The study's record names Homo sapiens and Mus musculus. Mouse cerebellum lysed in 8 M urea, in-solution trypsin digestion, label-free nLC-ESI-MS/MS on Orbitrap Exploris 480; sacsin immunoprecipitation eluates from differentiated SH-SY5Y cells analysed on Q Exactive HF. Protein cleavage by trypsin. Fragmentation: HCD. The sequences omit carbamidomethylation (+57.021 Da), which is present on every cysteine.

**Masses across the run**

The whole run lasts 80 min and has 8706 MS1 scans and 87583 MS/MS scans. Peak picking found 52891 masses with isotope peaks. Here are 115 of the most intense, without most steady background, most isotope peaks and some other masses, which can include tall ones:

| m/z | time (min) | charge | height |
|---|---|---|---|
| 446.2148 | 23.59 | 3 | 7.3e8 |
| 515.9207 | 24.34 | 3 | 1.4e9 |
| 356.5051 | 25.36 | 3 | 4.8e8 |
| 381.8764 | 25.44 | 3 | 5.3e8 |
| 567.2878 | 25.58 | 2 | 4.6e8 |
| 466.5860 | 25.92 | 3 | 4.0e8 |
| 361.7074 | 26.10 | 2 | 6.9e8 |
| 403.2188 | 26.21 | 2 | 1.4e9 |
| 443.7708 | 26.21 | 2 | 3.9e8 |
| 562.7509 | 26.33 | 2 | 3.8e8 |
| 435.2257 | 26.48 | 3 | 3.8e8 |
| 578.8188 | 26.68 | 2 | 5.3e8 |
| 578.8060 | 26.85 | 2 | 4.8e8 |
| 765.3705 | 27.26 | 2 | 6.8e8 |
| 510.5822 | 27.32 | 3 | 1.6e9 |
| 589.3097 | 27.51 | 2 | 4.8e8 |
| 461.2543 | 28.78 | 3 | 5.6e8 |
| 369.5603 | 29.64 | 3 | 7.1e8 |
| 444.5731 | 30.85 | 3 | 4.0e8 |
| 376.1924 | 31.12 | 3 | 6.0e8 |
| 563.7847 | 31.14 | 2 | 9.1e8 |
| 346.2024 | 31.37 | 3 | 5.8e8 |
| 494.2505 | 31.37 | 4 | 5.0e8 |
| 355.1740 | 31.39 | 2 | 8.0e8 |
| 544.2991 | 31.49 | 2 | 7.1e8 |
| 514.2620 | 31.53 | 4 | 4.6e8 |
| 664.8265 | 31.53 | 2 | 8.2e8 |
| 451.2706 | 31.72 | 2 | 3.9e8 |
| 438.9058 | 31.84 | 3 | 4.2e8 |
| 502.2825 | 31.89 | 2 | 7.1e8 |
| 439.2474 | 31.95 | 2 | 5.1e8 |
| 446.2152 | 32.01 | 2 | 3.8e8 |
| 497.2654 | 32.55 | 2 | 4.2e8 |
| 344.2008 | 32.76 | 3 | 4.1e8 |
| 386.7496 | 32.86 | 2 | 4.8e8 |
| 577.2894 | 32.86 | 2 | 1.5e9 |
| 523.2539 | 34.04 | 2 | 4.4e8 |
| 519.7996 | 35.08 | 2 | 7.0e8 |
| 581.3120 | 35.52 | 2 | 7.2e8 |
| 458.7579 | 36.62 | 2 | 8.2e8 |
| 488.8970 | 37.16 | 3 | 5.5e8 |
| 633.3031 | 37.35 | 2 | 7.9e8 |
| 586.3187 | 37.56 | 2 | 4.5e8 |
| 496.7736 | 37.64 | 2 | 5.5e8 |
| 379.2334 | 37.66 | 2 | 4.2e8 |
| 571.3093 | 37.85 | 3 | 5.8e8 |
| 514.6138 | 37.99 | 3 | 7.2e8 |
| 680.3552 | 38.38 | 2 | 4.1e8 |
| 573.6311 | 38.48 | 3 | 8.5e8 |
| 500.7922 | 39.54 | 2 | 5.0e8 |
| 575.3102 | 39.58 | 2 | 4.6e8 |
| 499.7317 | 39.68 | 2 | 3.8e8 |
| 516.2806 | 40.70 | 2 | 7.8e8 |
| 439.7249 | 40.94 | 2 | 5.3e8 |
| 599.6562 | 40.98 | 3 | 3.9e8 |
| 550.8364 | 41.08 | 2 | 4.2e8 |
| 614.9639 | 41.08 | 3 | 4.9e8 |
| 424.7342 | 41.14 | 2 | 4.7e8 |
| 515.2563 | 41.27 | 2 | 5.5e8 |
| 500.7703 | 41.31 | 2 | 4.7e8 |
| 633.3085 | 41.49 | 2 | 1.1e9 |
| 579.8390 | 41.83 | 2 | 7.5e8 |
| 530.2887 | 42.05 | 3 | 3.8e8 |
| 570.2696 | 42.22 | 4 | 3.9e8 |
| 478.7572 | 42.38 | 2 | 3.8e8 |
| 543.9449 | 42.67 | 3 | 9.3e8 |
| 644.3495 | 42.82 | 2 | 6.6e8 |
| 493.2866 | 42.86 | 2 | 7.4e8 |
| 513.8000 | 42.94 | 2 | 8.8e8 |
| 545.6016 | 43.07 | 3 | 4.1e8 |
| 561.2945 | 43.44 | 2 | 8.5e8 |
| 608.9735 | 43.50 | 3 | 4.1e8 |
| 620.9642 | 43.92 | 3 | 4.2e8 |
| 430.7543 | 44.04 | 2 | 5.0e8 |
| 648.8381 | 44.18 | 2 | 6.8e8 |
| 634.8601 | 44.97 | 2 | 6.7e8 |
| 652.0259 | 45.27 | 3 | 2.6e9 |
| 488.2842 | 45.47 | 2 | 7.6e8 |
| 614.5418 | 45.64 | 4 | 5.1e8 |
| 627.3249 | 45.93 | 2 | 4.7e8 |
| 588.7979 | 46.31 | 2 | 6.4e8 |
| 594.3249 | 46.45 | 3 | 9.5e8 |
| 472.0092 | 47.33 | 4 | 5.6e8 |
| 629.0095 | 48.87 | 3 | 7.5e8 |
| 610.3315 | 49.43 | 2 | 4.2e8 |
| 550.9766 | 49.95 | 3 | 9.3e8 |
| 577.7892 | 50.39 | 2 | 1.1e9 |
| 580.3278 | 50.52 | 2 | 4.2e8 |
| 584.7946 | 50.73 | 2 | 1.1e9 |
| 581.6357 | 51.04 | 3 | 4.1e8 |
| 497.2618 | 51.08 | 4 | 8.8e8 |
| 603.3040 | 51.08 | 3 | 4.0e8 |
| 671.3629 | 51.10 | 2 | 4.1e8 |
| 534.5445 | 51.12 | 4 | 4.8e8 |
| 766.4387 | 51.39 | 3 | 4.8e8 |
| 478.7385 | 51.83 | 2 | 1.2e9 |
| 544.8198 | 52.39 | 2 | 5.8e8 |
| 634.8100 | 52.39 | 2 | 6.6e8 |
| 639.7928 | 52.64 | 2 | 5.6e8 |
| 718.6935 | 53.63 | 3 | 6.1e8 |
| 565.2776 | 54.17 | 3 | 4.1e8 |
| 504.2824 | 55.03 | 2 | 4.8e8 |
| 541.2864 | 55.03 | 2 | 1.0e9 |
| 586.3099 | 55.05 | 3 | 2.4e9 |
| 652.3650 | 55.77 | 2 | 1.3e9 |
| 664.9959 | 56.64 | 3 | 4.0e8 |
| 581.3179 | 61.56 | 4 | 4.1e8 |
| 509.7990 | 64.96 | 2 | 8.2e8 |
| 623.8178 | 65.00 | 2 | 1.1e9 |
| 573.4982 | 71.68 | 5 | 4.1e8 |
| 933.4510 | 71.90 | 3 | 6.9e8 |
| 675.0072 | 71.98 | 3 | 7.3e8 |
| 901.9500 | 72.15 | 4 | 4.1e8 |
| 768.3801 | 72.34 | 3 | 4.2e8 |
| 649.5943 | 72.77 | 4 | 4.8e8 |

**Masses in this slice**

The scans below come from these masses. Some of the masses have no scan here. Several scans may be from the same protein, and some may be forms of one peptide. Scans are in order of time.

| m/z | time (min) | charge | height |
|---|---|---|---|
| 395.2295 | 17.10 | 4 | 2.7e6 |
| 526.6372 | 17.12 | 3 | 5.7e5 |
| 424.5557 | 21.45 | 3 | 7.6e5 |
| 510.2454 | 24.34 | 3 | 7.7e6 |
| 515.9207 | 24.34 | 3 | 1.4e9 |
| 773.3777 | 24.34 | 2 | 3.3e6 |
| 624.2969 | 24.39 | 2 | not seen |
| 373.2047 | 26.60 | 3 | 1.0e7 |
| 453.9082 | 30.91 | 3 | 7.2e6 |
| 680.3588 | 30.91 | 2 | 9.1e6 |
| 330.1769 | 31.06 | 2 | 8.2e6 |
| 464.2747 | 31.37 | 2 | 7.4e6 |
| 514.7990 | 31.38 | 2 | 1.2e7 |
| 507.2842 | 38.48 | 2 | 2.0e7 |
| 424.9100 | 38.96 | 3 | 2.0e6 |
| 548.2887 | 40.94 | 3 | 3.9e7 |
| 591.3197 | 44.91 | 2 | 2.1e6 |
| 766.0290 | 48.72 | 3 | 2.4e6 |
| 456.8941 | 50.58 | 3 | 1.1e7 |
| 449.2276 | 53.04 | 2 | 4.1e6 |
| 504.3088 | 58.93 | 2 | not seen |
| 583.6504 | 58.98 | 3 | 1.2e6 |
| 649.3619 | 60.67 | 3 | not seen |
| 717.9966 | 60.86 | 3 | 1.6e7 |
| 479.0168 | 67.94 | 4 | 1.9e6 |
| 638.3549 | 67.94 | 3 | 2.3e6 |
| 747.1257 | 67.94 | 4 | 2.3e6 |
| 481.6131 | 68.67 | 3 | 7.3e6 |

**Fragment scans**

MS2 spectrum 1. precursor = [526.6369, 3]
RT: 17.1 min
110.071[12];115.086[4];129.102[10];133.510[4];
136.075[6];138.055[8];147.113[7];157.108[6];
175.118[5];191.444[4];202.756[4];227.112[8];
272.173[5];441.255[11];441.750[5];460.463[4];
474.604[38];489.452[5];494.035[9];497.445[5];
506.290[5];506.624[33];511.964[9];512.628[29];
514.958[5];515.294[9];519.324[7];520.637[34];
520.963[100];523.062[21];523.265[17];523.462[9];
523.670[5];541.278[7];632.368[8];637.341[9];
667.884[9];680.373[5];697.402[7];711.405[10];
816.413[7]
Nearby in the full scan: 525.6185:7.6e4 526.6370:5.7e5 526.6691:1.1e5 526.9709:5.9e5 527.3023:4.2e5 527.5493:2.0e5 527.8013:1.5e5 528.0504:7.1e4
Ions assigned: 520.963 (prec-NH3+++), 520.637 (prec-H2O+++), 523.265 (b5-H2O+), 441.255 (b8++), 667.884 (y12++), 227.112 (b2-NH3+), 632.368 (y11++), 541.278 (b5+), 519.324 (y9++), 697.402 (y6+), 157.108 (y1-H2O+), 175.118 (y1+), 680.373 (y6-NH3+), 272.173 (y2+)
Best candidate: SRAPEALRPTARPR (prob. 90%)

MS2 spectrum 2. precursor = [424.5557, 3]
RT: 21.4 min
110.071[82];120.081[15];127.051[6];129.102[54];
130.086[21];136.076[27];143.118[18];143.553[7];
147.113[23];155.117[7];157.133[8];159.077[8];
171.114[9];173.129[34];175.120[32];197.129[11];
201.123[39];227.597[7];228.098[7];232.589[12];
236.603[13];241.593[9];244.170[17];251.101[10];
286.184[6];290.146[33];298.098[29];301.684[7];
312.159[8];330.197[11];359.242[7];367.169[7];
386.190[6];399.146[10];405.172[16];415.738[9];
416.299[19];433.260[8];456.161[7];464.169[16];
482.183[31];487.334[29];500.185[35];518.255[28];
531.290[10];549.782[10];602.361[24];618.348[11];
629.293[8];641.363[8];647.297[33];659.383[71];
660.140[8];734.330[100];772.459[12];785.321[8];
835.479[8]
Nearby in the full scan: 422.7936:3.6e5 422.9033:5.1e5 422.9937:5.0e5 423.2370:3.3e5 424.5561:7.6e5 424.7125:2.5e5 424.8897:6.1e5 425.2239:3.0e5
Ions assigned: 110.071 (imm(H)), 659.383 (y6+), 129.102 (y1-H2O+), 500.185 (b4+), 482.183 (b4-H2O+), 487.334 (y4+), 298.098 (b2+), 602.361 (y5+), 147.113 (y1+), 130.086 (y1-NH3+), 416.299 (y3+), 143.118 (int LG-CO), 244.170 (y4++), 772.459 (y7+), 330.197 (y6++), 399.146 (b3+), 241.593 (b4-H2O++), 171.114 (int LG), 785.321 (b7+), 641.363 (y6-H2O+), 301.684 (y5++), 286.184 (y2-NH3+)
Best candidate: HCTTLGDALRK (prob. 99%)

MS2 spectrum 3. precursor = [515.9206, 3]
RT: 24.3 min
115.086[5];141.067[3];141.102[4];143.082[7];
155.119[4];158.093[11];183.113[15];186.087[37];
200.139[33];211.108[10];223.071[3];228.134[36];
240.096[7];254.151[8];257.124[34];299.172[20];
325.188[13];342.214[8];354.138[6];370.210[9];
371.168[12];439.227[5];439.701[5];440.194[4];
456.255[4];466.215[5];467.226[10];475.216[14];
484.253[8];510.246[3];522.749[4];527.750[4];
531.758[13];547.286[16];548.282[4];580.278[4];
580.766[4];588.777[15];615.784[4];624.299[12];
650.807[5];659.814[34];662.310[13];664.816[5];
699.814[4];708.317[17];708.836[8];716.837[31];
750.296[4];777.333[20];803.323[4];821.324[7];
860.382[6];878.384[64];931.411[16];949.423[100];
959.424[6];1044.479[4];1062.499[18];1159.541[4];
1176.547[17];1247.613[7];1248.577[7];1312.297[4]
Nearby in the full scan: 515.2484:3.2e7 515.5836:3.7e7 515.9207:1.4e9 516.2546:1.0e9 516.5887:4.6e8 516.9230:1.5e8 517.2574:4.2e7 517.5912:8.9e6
Ions assigned: 949.423 (y8+), 878.384 (y7+), 186.087 (int NA), 228.134 (b2+), 659.814 (y12++), 257.124 (int NAA), 200.139 (a2+), 716.837 (y13++), 777.333 (y6+), 299.172 (b3+), 1062.499 (y9+), 1176.547 (y10+), 708.317 (y13-NH3++), 547.286 (y4+), 931.411 (y8-H2O+), 588.777 (y10++), 475.216 (y8++), 662.310 (y5+), 531.758 (y9++), 624.299 (y11++), 371.168 (int NAAN), 158.093 (int NA-CO), 211.108 (b2-NH3+), 467.226 (b5-NH3+), 370.210 (b4+), 342.214 (a4+), 484.253 (b5+), 143.082 (int AA), 860.382 (y7-H2O+), 439.701 (y7++), 115.086 (int AA-CO), 650.807 (y12-H2O++), 466.215 (y8-H2O++), 1159.541 (y10-NH3+), 456.255 (a5+), 522.749 (y9-H2O++), 1044.479 (y9-H2O+), 615.784 (y11-NH3++), 510.246 (prec-NH3+++)
Best candidate: INAANIATDDERDK (prob. 99%)

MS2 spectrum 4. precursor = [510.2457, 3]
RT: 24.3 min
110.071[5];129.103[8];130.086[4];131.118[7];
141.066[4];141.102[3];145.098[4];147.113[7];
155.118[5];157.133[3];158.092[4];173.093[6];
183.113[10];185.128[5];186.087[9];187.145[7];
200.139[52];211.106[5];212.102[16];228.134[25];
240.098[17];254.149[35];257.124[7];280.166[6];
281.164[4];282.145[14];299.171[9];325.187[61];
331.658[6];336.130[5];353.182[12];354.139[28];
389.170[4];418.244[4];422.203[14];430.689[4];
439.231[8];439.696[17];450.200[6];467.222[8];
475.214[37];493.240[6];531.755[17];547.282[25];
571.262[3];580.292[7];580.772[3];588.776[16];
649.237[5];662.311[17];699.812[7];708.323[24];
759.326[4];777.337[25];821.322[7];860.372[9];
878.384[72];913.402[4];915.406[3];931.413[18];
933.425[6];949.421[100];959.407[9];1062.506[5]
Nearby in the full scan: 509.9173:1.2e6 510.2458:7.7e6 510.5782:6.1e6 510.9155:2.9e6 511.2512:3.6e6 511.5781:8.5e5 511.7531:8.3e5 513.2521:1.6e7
Ions assigned: no ion series assigned
Best candidate: no peptide assigned

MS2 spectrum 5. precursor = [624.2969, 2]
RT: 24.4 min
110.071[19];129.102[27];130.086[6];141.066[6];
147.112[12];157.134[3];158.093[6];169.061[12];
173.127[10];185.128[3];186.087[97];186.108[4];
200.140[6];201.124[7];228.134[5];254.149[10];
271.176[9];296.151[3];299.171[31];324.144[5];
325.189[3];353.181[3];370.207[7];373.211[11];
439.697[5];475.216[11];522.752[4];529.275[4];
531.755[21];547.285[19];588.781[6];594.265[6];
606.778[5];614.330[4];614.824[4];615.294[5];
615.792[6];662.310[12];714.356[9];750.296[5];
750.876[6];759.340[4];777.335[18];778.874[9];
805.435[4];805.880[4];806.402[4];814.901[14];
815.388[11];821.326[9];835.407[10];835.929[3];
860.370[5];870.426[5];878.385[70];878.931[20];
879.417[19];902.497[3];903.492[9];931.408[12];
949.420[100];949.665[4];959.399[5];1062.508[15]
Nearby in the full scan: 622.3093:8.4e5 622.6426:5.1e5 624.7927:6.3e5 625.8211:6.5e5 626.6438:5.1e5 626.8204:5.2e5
Against scan 3, the neutral mass is about 298.16 Da lighter. Recurring here: that scan's y6+, y7+, y7++, y8+, y8++, y9+, y9++ and y10++. Shifted by that mass: scan 3's b5+ to 186.087 (b2+ here).
Ions assigned: 949.420 (y8+), 186.087 (b2+), 878.385 (y7+), 299.171 (b3+), 129.102 (y1-H2O+), 531.755 (y9++), 547.285 (y4+), 777.335 (y6+), 1062.508 (y9+), 931.408 (y8-H2O+), 147.112 (y1+), 662.310 (y5+), 169.061 (b2-NH3+), 475.216 (y8++), 271.176 (a3+), 370.207 (b4+), 615.792 (prec-NH3++), 200.140 (int NI-CO), 158.093 (a2+), 588.781 (y10++), 130.086 (y1-NH3+), 860.370 (y7-H2O+), 228.134 (int NI), 439.697 (y7++), 615.294 (prec-H2O++), 522.752 (y9-H2O++), 529.275 (y4-H2O+), 353.181 (b4-NH3+), 157.134 (int IA-CO), 185.128 (int IA)
Best candidate: ANIATDDERDK (prob. 99%)

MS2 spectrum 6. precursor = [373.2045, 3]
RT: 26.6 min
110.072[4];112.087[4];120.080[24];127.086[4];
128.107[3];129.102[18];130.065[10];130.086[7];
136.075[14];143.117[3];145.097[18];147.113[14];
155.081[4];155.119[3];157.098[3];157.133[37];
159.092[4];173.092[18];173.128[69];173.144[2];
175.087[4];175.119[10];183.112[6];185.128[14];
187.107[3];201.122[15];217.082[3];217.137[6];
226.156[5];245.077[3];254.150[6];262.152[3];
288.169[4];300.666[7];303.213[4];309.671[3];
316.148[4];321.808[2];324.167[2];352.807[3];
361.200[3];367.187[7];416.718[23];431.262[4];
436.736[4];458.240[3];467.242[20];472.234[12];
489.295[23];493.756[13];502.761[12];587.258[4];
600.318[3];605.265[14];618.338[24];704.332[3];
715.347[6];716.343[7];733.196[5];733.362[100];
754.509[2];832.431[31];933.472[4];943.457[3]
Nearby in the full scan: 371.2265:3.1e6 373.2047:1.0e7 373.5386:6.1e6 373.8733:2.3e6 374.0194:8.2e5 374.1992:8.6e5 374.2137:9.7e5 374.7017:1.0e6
Ions assigned: 733.362 (y5+), 173.128 (int TV-CO), 157.133 (a2+), 832.431 (y6+), 618.338 (y4+), 416.718 (y6++), 489.295 (y3+), 467.242 (y7++), 145.097 (int AT-CO), 129.102 (y1-H2O+), 173.092 (int AT), 201.122 (int TV), 147.113 (y1+), 185.128 (b2+), 493.756 (y8-H2O++), 502.761 (y8++), 367.187 (y5++), 130.086 (y1-NH3+), 300.666 (y4-H2O++), 716.343 (y5-NH3+), 183.112 (int TV-H2O), 715.347 (y5-H2O+), 155.081 (int AT-H2O), 303.213 (y2+), 933.472 (y7+), 159.092 (imm(W)), 112.087 (imm(R-NH3)), 587.258 (int DEWR), 316.148 (int TVD), 309.671 (y4++), 217.082 (int DE-CO), 245.077 (int DE), 458.240 (y7-H2O++), 600.318 (y4-H2O+)
Best candidate: LATVDEWRK (prob. 99%)

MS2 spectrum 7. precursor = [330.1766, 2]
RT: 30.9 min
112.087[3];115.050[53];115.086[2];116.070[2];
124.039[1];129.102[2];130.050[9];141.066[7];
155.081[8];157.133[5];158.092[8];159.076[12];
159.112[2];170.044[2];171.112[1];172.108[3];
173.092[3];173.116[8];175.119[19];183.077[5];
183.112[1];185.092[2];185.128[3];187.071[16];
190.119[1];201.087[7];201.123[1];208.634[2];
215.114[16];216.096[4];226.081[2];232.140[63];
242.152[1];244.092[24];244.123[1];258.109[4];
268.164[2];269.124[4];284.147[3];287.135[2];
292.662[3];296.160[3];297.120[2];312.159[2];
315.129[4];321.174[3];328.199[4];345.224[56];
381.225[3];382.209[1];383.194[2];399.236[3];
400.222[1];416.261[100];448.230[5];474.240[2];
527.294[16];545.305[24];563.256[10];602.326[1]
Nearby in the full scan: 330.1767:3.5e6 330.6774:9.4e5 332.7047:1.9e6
Ions assigned: 416.261 (y4+), 232.140 (y2+), 345.224 (y3+), 244.092 (b3+), 175.119 (y1+), 187.071 (b2+), 215.114 (y2-NH3+), 159.076 (a2+), 158.092 (y1-NH3+), 157.133 (int AL-CO), 328.199 (y3-NH3+), 258.109 (int EGA), 216.096 (a3+), 315.129 (b4+), 112.087 (imm(R-NH3)), 321.174 (prec-H2O++), 292.662 (y6-H2O++), 399.236 (y4-NH3+), 185.128 (int AL), 208.634 (y4++), 287.135 (a4+), 226.081 (b3-H2O+), 297.120 (b4-H2O+), 602.326 (y6+), 242.152 (int GAL), 171.112 (int LG)
Best candidate: GEGALGR (prob. 99%)

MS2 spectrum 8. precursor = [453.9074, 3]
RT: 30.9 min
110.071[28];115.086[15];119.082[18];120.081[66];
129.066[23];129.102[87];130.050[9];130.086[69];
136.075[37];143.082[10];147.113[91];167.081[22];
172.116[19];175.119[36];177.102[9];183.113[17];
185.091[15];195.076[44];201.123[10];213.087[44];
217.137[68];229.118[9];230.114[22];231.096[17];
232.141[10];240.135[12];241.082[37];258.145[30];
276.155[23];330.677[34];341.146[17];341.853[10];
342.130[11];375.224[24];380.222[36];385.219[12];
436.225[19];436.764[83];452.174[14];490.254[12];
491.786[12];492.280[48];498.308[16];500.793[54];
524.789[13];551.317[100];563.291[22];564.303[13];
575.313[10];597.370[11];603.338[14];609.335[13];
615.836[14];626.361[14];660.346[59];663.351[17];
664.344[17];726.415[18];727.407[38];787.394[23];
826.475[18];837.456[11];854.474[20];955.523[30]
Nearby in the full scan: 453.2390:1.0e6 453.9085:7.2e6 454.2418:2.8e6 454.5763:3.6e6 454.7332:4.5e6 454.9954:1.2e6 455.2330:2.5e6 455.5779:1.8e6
Ions assigned: 551.317 (y9++), 147.113 (y1+), 129.102 (y1-H2O+), 436.764 (y7++), 130.086 (y1-NH3+), 500.793 (y8++), 492.280 (y8-NH3++), 241.082 (b2-H2O+), 380.222 (y6++), 258.145 (y2-H2O+), 375.224 (y3+), 276.155 (y2+), 231.096 (a2+), 603.338 (y5+), 615.836 (y10++), 490.254 (y4+), 385.219 (int RLD), 491.786 (y8-H2O++), 342.130 (b3-H2O+)
Best candidate: EETQLRLDVEK (prob. 99%)

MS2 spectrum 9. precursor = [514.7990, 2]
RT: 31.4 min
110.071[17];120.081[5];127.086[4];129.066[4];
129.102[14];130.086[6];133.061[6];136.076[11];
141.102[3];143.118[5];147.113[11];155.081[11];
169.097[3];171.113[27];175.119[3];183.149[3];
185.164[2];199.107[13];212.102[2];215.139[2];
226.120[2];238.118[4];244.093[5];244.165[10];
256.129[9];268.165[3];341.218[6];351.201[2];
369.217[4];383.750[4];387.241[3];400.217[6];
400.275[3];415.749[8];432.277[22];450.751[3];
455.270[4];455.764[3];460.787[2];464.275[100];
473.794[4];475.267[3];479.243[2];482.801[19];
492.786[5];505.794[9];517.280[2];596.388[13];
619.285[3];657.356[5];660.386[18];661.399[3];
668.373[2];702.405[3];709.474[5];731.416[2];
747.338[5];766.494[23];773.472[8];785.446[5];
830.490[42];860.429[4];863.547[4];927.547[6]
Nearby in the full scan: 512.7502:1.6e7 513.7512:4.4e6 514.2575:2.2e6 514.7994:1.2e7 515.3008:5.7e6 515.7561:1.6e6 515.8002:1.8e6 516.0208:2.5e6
Ions assigned: 464.275 (y8++), 830.490 (y7+), 171.113 (a2+), 766.494 (y7-CH4SO+), 432.277 (y8-CH4SO++), 482.801 (prec-CH4SO++), 660.386 (y5+), 129.102 (y1-H2O+), 596.388 (y5-CH4SO+), 199.107 (b2+), 147.113 (y1+), 155.081 (int PG), 244.165 (y2+), 505.794 (prec-H2O++), 256.129 (b3+), 415.749 (y7++), 773.472 (y6+), 927.547 (y8+), 130.086 (y1-NH3+), 341.218 (a4+), 709.474 (y6-CH4SO+), 238.118 (b3-H2O+), 863.547 (y8-CH4SO+), 369.217 (b4+), 383.750 (y7-CH4SO++), 127.086 (int PG-CO), 455.764 (y8-NH3++), 268.165 (int PGL), 387.241 (y6++), 351.201 (b4-H2O+)
Best candidate: TPGLM(+15.99)IRPK (prob. 99%)

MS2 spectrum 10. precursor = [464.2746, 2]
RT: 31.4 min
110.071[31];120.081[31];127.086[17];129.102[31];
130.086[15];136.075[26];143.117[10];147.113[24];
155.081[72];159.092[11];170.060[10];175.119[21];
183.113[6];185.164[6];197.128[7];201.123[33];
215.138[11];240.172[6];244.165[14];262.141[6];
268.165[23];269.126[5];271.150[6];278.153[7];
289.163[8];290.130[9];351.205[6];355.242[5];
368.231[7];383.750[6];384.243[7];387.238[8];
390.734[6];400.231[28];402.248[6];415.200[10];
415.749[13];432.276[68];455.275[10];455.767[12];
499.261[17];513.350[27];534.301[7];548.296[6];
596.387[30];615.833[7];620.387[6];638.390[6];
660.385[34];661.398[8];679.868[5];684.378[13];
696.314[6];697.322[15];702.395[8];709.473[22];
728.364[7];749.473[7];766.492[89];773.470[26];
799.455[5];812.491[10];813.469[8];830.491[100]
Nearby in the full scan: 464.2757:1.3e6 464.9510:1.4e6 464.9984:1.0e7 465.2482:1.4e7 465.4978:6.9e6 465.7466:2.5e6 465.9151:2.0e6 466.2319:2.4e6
Relative to scan 9, this peptide measures about 101.05 Da lighter. Shared peaks include that scan's y1+, y2+, y5+, y6+, y6++, y7+ and y7++. Shifted by that mass: that scan's b3+ to 155.081 (b2+ here), b4+ to 268.165 (b3+ here).
Ions assigned: 830.491 (y7+), 766.492 (y7-CH4SO+), 155.081 (b2+), 432.276 (prec-CH4SO++), 660.385 (y5+), 129.102 (y1-H2O+), 596.387 (y5-CH4SO+), 513.350 (y4+), 773.470 (y6+), 147.113 (y1+), 268.165 (b3+), 709.473 (y6-CH4SO+), 127.086 (a2+), 130.086 (y1-NH3+), 244.165 (y2+), 415.749 (y7++), 455.767 (prec-NH3++), 415.200 (b4+), 387.238 (y6++), 813.469 (y7-NH3+), 620.387 (b6-CH4SO+), 383.750 (y7-CH4SO++), 240.172 (a3+), 351.205 (b4-CH4SO+), 355.242 (y6-CH4SO++)
Best candidate: PGLM(+15.99)IRPK (prob. 99%)

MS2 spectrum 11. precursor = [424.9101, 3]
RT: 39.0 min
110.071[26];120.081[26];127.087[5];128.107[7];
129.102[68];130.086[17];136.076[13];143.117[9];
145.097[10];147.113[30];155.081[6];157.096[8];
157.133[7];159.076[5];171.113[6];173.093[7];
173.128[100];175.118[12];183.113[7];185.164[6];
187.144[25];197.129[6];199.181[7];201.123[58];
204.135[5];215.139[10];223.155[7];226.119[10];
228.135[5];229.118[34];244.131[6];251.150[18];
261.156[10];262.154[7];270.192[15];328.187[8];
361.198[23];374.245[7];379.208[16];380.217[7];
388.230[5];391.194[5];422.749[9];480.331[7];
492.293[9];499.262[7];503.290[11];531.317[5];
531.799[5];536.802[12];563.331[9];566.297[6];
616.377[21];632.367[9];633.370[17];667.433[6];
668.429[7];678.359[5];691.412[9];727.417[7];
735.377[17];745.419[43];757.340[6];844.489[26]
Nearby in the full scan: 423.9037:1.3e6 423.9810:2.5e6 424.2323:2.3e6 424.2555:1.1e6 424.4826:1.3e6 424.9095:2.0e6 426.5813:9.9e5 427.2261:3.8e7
Ions assigned: 173.128 (a2+), 129.102 (y1-H2O+), 201.123 (b2+), 745.419 (y6+), 147.113 (y1+), 844.489 (y7+), 616.377 (y5+), 130.086 (y1-NH3+), 536.802 (y9++), 503.290 (y4+), 422.749 (y7++), 328.187 (int VDL), 183.113 (b2-H2O+)
Best candidate: TVDLVELERAK (prob. 99%)

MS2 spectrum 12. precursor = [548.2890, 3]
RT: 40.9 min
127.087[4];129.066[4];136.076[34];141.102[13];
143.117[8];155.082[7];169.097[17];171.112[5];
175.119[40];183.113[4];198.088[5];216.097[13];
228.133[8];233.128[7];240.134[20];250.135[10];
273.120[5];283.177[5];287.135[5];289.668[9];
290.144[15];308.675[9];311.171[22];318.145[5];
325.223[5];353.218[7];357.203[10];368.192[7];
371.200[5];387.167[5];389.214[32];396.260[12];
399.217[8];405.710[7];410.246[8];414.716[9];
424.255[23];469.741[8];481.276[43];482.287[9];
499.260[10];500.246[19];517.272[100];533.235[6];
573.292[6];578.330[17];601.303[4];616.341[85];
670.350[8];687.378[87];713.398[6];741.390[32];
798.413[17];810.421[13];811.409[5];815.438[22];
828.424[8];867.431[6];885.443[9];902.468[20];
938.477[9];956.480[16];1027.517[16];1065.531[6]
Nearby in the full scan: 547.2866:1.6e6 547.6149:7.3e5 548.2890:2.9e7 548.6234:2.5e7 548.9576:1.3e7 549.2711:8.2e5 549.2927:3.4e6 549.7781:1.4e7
Ions assigned: 517.272 (y4+), 687.378 (y6+), 616.341 (y5+), 481.276 (b6+), 175.119 (y1+), 136.076 (imm(Y)), 389.214 (y3+), 741.390 (b8+), 424.255 (b5+), 311.171 (b4+), 815.438 (y7+), 240.134 (b3+), 902.468 (y8+), 500.246 (y4-NH3+), 578.330 (b7+), 169.097 (b2+), 798.413 (y7-NH3+), 956.480 (b10+), 1027.517 (b11+), 290.144 (y2+), 216.097 (int SQ), 141.102 (a2+), 810.421 (b9-H2O+), 396.260 (a5+), 499.260 (y4-H2O+), 250.135 (y4-H2O++), 308.675 (y5++), 885.443 (y8-NH3+), 938.477 (b10-H2O+), 828.424 (b9+), 143.117 (int IG-CO), 670.350 (y6-NH3+), 399.217 (y7-H2O++), 228.133 (int VQ), 353.218 (int PAAI), 155.082 (int GP), 1065.531 (y9+), 713.398 (a8+), 371.200 (y3-H2O+), 273.120 (y2-NH3+), 198.088 (int SQ-H2O), 171.112 (int IG), 283.177 (a4+), 318.145 (int GPY), 287.135 (int SQA), 601.303 (y11-H2O++), 127.087 (int GP-CO)
Best candidate: APAAIGPYSQAVQVDR (prob. 60%); or PAAAIGPYSQAVQVDR (prob. 35%)

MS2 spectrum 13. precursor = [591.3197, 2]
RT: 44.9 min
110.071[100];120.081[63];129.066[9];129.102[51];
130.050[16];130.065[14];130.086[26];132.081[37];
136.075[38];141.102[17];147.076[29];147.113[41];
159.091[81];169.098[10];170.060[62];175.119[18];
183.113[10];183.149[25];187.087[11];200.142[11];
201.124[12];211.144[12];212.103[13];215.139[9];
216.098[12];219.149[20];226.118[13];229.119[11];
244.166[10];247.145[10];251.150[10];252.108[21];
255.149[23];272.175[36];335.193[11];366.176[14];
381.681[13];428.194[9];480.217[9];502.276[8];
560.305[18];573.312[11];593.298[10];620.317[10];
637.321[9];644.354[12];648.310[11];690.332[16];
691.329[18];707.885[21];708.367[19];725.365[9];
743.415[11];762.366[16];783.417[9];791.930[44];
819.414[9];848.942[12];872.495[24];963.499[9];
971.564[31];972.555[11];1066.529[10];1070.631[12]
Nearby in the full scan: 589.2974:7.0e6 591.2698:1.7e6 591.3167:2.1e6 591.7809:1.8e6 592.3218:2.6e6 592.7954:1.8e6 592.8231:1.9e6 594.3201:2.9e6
Ions assigned: no ion series assigned
Best candidate: no peptide assigned
A peptide near this m/z would explain some peaks: WIDIHNPATNEVVGRVPQSTK, charge 4, m/z 591.06; its peaks: 147.113 (y1+), 335.193 (y3+), 560.305 (y5+), 872.495 (y8+), 971.564 (y9+), 1070.631 (y10+)

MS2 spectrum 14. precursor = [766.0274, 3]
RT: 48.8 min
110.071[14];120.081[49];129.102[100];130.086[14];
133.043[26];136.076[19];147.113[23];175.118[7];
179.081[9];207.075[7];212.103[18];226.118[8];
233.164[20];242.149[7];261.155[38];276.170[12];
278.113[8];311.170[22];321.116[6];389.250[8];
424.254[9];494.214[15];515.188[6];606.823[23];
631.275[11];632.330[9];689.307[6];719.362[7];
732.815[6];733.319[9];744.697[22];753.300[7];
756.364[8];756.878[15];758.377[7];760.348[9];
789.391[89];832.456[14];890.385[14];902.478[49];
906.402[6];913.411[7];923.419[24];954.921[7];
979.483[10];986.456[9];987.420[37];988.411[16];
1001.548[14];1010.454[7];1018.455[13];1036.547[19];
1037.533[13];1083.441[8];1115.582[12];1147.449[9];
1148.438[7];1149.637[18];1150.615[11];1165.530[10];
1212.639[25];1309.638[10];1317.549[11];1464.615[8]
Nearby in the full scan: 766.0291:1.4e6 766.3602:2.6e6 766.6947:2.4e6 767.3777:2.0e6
Ions assigned: 129.102 (y1-H2O+), 120.081 (imm(F)), 261.155 (y2+), 987.420 (y8+), 133.043 (imm(C(cam))), 923.419 (y8-CH4SO+), 147.113 (y1+), 744.697 (prec-CH4SO+++), 1036.547 (b9+), 1149.637 (b10+), 494.214 (y8++), 832.456 (b7+), 890.385 (y7+), 110.071 (imm(H)), 130.086 (y1-NH3+), 1018.455 (b17++), 276.170 (b2+), 1317.549 (y11+), 1309.638 (b11+), 760.348 (prec-NH3+++), 1147.449 (y9+), 632.330 (b5+), 733.319 (y12++ M+1), 389.250 (b3+), 1464.615 (y12+), 719.362 (b6+), 753.300 (y6+), 732.815 (y12++), 515.188 (int HM(+15.99)TE), 689.307 (y6-CH4SO+)
Best candidate: KFIQDSIFGLCPHM(+15.99)TEDNK (prob. 99%)

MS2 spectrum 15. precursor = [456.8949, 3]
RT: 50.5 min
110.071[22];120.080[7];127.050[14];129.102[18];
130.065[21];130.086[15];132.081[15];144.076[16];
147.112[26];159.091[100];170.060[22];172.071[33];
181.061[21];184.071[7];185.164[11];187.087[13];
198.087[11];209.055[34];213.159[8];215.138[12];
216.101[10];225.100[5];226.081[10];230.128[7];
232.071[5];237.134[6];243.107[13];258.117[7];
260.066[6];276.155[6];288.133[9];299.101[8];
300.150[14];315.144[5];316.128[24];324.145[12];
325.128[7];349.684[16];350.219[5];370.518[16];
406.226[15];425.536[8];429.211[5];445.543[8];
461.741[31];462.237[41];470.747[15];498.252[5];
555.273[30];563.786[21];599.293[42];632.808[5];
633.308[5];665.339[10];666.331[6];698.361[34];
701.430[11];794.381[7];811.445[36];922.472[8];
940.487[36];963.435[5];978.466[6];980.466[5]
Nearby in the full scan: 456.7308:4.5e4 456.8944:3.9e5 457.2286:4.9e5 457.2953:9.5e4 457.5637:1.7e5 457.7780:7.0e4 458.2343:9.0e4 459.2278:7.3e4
Ions assigned: 159.091 (imm(W)), 599.293 (y4+), 462.237 (y3+), 811.445 (y6+), 940.487 (y7+), 698.361 (y5+), 172.071 (b2+), 461.741 (y7-H2O++), 555.273 (y8-NH3++), 147.112 (y1+), 316.128 (int WE), 110.071 (imm(H)), 563.786 (y8++), 129.102 (y1-H2O+), 349.684 (y5++), 144.076 (a2+), 130.086 (y1-NH3+), 470.747 (y7++), 406.226 (y6++), 300.150 (y4++), 243.107 (b3+), 324.145 (int HW), 185.164 (int IV-CO), 226.081 (b3-NH3+), 288.133 (int WE-CO), 213.159 (int IV), 922.472 (y7-H2O+), 276.155 (y2+), 237.134 (int VH), 225.100 (b3-H2O+), 315.144 (int GAW), 429.211 (int WEI), 350.219 (int IVH)
Best candidate: NGAWEIVHWEK (prob. 99%)

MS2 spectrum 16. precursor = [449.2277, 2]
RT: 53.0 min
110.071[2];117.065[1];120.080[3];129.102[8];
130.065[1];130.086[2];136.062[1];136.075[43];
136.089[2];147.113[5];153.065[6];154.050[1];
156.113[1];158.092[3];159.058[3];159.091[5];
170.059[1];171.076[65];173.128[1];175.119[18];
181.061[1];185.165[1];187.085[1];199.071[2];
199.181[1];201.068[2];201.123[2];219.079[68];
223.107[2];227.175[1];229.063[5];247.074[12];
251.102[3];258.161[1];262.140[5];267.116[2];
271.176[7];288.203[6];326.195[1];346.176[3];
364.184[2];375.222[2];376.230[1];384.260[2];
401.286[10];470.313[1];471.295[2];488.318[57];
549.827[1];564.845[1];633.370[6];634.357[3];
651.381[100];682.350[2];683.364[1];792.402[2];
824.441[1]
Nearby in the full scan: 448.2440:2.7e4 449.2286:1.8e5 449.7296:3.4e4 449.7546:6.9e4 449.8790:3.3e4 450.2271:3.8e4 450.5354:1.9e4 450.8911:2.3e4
Ions assigned: 651.381 (y5+), 219.079 (a2+), 488.318 (y4+), 136.075 (imm(Y)), 175.119 (y1+), 247.074 (b2+), 401.286 (y3+), 271.176 (y2-NH3+), 633.370 (y5-H2O+), 288.203 (y2+), 229.063 (b2-H2O+), 634.357 (y5-NH3+), 346.176 (int YSL-H2O), 158.092 (y1-NH3+), 251.102 (int YS), 201.123 (int SL), 471.295 (y4-NH3+), 223.107 (int YS-CO), 364.184 (int YSL), 384.260 (y3-NH3+), 173.128 (int SL-CO), 199.181 (int LL-CO), 470.313 (y4-H2O+), 326.195 (y5++), 227.175 (int LL)
Best candidate: DMYSLLR (prob. 99%)

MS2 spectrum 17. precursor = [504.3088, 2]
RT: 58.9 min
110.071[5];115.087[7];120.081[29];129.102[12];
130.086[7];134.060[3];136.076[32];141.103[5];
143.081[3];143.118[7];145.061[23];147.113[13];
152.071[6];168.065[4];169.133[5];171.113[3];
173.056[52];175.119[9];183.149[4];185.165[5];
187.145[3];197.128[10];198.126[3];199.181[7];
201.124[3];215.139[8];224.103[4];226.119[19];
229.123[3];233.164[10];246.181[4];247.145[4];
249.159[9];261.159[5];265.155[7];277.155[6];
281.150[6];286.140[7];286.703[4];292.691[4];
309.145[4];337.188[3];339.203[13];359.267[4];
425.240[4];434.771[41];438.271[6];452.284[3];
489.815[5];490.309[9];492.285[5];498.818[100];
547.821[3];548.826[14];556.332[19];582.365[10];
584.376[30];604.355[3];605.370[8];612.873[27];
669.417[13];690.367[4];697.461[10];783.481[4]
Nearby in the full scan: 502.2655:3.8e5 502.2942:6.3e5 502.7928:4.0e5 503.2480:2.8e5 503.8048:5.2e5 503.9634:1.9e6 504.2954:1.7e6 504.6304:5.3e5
Ions assigned: 556.332 (y5+), 226.119 (b2+), 669.417 (y6+), 339.203 (b3+), 175.119 (y1+), 198.126 (a2+), 452.284 (b4+)
Best candidate: QPLLPRGAR (prob. 90%)

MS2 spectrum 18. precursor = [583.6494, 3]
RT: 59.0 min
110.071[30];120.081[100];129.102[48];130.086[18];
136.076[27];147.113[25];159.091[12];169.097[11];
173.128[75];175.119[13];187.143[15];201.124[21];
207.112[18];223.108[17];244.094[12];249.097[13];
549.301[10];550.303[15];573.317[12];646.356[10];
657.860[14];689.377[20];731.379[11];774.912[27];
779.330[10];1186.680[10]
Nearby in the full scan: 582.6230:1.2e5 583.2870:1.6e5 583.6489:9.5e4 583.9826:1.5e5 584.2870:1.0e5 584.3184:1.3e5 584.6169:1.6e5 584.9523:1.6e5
Ions assigned: 120.081 (imm(F)), 173.128 (a2+), 129.102 (y1-H2O+), 774.912 (y13++), 147.113 (y1+), 201.124 (b2+), 130.086 (y1-NH3+), 187.143 (y3++), 657.860 (y11++), 244.094 (int QD), 1186.680 (y10+)
Best candidate: SLSFQDMNLSRPLLK (prob. 90%)

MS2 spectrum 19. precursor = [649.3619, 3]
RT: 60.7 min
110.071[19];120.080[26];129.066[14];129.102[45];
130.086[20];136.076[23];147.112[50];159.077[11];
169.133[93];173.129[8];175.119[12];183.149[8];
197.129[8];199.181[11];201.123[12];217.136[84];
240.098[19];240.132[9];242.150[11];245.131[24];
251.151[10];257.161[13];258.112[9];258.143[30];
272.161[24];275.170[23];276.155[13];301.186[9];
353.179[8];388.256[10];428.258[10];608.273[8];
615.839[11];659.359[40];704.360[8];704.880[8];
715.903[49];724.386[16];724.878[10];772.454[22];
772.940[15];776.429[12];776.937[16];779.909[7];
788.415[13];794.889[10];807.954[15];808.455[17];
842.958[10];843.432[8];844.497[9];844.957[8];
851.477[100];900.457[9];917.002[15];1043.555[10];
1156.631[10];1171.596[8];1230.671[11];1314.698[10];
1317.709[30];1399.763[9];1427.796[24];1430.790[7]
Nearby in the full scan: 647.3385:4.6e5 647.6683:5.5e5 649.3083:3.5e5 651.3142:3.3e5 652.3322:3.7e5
Ions assigned: 851.477 (y16++), 217.136 (a2+), 147.112 (y1+), 715.903 (y13++), 129.102 (y1-H2O+), 659.359 (y12++), 1317.709 (y12+), 258.143 (y2-NH3+), 245.131 (b2+), 272.161 (int SAL), 275.170 (y2+), 772.454 (y14++), 130.086 (y1-NH3+), 808.455 (y15++ M+1), 917.002 (y17++), 807.954 (y15++), 257.161 (y2-H2O+), 201.123 (int LS), 1230.671 (y11+), 615.839 (y11++), 159.077 (int SA), 242.150 (int IQ), 1043.555 (y9-NH3+), 388.256 (y3+), 1156.631 (y10-NH3+), 842.958 (y16-NH3++), 844.497 (y7+), 173.129 (int LS-CO), 1430.790 (y13+), 779.909 (b15++)
Best candidate: LMSALLSGLTDRNSVIQK (prob. 99%)

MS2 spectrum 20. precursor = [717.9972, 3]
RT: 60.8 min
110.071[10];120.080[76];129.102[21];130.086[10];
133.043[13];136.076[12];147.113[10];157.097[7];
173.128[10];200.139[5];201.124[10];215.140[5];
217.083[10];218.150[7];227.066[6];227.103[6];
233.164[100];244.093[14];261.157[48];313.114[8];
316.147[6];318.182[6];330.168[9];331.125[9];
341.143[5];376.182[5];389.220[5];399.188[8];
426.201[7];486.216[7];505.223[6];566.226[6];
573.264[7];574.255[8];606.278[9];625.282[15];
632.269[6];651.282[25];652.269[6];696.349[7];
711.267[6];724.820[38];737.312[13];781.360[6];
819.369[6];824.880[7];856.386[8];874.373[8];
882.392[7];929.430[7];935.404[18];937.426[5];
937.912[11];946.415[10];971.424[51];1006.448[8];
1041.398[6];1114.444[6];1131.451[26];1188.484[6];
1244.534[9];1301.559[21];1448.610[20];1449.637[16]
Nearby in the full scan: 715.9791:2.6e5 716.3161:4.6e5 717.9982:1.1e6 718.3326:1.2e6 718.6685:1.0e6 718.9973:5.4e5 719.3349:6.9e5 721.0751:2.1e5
Ions assigned: 233.164 (a2+), 120.080 (imm(F)), 971.424 (y8+), 261.157 (b2+), 724.820 (y12++), 1131.451 (y9+), 651.282 (y11++), 1301.559 (y11+), 129.102 (y1-H2O+), 1448.610 (y12+), 244.093 (int QD), 737.312 (y6+), 133.043 (imm(C(cam))), 937.912 (b16-NH3++), 946.415 (b16++), 173.128 (int SI-CO), 110.071 (imm(H)), 147.113 (y1+), 130.086 (y1-NH3+), 201.124 (int SI), 331.125 (int QDS), 606.278 (y5+), 1244.534 (y10+), 874.373 (y7+), 313.114 (int QDS-H2O), 574.255 (b5-NH3+), 824.880 (y14++), 573.264 (b5-H2O+), 486.216 (y8++), 882.392 (y15++), 1114.444 (y9-NH3+), 566.226 (y9++), 316.147 (int DSI), 505.223 (y4+), 318.182 (int IFG), 781.360 (y13++), 389.220 (b3+), 376.182 (y3+), 937.426 (b16-H2O++)
Best candidate: FIQDSIFGLCPHMTEDNK (prob. 99%)

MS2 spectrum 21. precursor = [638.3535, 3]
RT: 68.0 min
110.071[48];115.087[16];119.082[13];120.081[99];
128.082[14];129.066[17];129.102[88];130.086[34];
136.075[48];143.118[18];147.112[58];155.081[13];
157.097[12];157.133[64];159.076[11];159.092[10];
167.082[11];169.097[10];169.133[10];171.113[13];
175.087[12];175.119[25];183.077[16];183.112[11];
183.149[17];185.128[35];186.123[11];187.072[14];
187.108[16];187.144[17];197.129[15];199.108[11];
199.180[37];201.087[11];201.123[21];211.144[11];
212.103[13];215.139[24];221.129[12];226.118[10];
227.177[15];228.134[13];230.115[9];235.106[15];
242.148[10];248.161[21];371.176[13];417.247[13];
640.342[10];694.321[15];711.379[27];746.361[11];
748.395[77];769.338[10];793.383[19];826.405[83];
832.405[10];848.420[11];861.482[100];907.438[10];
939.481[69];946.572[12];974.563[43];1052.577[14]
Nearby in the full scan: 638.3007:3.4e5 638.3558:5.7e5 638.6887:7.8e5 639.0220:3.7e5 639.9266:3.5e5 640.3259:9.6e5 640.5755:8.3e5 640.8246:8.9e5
Ions assigned: 861.482 (b7+), 120.081 (imm(F)), 129.102 (y1-H2O+), 826.405 (y7+), 748.395 (b6+), 939.481 (y8+), 147.112 (y1+), 110.071 (imm(H)), 974.563 (b8+), 199.180 (int LI-CO), 130.086 (y1-NH3+), 711.379 (y6+), 215.139 (int TL), 187.144 (int TL-CO), 197.129 (int TL-H2O), 227.177 (int LI), 187.072 (int DA), 1052.577 (y9+), 946.572 (a8+), 159.076 (int DA-CO), 640.342 (y5+)
Best candidate: FRTLTELILDAQEHVK (prob. 90%)

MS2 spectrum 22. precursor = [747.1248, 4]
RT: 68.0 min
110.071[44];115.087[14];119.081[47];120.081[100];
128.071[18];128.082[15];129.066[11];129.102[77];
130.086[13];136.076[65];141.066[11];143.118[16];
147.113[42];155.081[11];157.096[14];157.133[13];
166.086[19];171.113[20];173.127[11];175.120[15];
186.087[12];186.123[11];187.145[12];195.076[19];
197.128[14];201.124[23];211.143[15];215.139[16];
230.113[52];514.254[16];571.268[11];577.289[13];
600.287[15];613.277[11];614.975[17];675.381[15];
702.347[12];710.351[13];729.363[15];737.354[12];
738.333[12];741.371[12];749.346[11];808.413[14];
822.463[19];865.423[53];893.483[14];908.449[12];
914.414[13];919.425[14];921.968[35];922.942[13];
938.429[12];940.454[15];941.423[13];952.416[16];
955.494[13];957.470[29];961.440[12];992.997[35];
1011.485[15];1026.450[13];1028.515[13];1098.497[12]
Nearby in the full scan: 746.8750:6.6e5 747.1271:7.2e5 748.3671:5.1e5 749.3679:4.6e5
Ions assigned: no ion series assigned
Best candidate: no peptide assigned

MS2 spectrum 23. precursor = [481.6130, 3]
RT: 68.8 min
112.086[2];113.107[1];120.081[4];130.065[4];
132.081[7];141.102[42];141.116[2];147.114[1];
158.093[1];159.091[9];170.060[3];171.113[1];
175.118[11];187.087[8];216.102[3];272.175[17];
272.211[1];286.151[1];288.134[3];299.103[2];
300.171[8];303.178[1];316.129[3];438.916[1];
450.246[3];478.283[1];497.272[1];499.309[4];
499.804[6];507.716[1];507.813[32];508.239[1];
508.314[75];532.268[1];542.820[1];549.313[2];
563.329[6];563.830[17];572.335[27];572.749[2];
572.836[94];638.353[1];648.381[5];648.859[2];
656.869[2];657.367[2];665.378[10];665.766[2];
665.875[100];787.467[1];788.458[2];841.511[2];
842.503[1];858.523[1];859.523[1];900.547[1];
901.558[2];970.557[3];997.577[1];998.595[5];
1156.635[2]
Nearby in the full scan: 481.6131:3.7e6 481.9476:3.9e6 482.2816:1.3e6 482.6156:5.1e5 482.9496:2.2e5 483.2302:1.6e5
Ions assigned: 507.813 (y8++), 572.335 (y9++), 272.175 (a2+), 175.118 (y1+), 665.378 (y10++), 159.091 (imm(W)), 300.171 (b2+), 563.329 (y9-H2O++), 648.381 (y5+), 120.081 (imm(F)), 450.246 (y3+), 657.367 (y10-NH3++ M+1), 549.313 (y4+), 656.869 (y10-NH3++), 112.086 (imm(R-NH3)), 303.178 (y2+), 286.151 (y2-NH3+), 158.093 (y1-NH3+), 900.547 (y7-NH3+)
Best candidate: LWEPLRVVFQR (prob. 99%)

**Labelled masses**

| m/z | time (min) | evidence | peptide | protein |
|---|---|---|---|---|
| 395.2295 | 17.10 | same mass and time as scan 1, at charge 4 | SRAPEALRPTARPR | Cacna1a |
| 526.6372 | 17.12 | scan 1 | SRAPEALRPTARPR | Cacna1a |
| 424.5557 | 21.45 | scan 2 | HCTTLGDALRK | Atp8a1 |
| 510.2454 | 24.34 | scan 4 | not assigned | - |
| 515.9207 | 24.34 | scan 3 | INAANIATDDERDK | Atp1b2 |
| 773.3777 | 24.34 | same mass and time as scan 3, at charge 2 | INAANIATDDERDK | Atp1b2 |
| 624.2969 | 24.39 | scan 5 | ANIATDDERDK | Atp1b2 |
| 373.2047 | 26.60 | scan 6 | LATVDEWRK | Cmas |
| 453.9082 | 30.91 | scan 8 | EETQLRLDVEK | Rufy3 |
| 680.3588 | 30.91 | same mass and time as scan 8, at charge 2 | EETQLRLDVEK | Rufy3 |
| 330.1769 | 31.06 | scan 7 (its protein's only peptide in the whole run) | GEGALGR | Uncharacterized protein (Q3ULS9) (rests on one peptide) |
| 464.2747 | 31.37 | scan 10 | PGLM(+15.99)IRPK | Atp1b2 |
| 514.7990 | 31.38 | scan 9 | TPGLM(+15.99)IRPK | Atp1b2 |
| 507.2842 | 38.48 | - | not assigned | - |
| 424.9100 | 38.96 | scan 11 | TVDLVELERAK | Pmpca |
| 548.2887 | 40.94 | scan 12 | APAAIGPYSQAVQVDR (uncertain) | Rida, if the peptide is right |
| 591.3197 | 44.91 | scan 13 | not assigned | - |
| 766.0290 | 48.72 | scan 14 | KFIQDSIFGLCPHM(+15.99)TEDNK | Pdia3 |
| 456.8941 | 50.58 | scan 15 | NGAWEIVHWEK | Atp8a1 |
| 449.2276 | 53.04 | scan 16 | DMYSLLR | Cacna1a |
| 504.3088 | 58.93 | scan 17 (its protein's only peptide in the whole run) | QPLLPRGAR | SLC15A3 (rests on one peptide) |
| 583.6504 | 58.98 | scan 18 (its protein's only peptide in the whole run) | SLSFQDMNLSRPLLK | Ddx27 (rests on one peptide) |
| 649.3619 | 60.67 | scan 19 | LMSALLSGLTDRNSVIQK | Ecpas |
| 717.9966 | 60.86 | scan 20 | FIQDSIFGLCPHMTEDNK | Pdia3 |
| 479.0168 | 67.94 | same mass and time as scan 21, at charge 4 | FRTLTELILDAQEHVK | Ubtf |
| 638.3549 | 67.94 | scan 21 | FRTLTELILDAQEHVK | Ubtf |
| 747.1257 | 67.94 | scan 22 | not assigned | - |
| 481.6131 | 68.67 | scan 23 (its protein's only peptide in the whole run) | LWEPLRVVFQR | Mrgprf (rests on one peptide) |

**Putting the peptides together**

- Scans 1 and 16: 2 peptides of Voltage-dependent P/Q-type calcium channel subunit alpha-1A (Cacna1a, P97445). These scans cover residues 839-852 and 1802-1808 of its 2368 residues.
- Scans 2 and 15: 2 peptides of Phospholipid-transporting ATPase IA (Atp8a1, P70704). These scans cover residues 140-150 and 726-736 of its 1164 residues.
- Scans 3, 5, 9 and 10: 4 peptides of Sodium/potassium-transporting ATPase subunit beta-2 (Atp1b2, P14231). These scans cover residues 79-87 and 263-276 of its 290 residues.
- Scans 14 and 20: 2 peptides of Protein disulfide-isomerase A3 (Pdia3, P27773). These scans cover residues 234-252 of its 505 residues.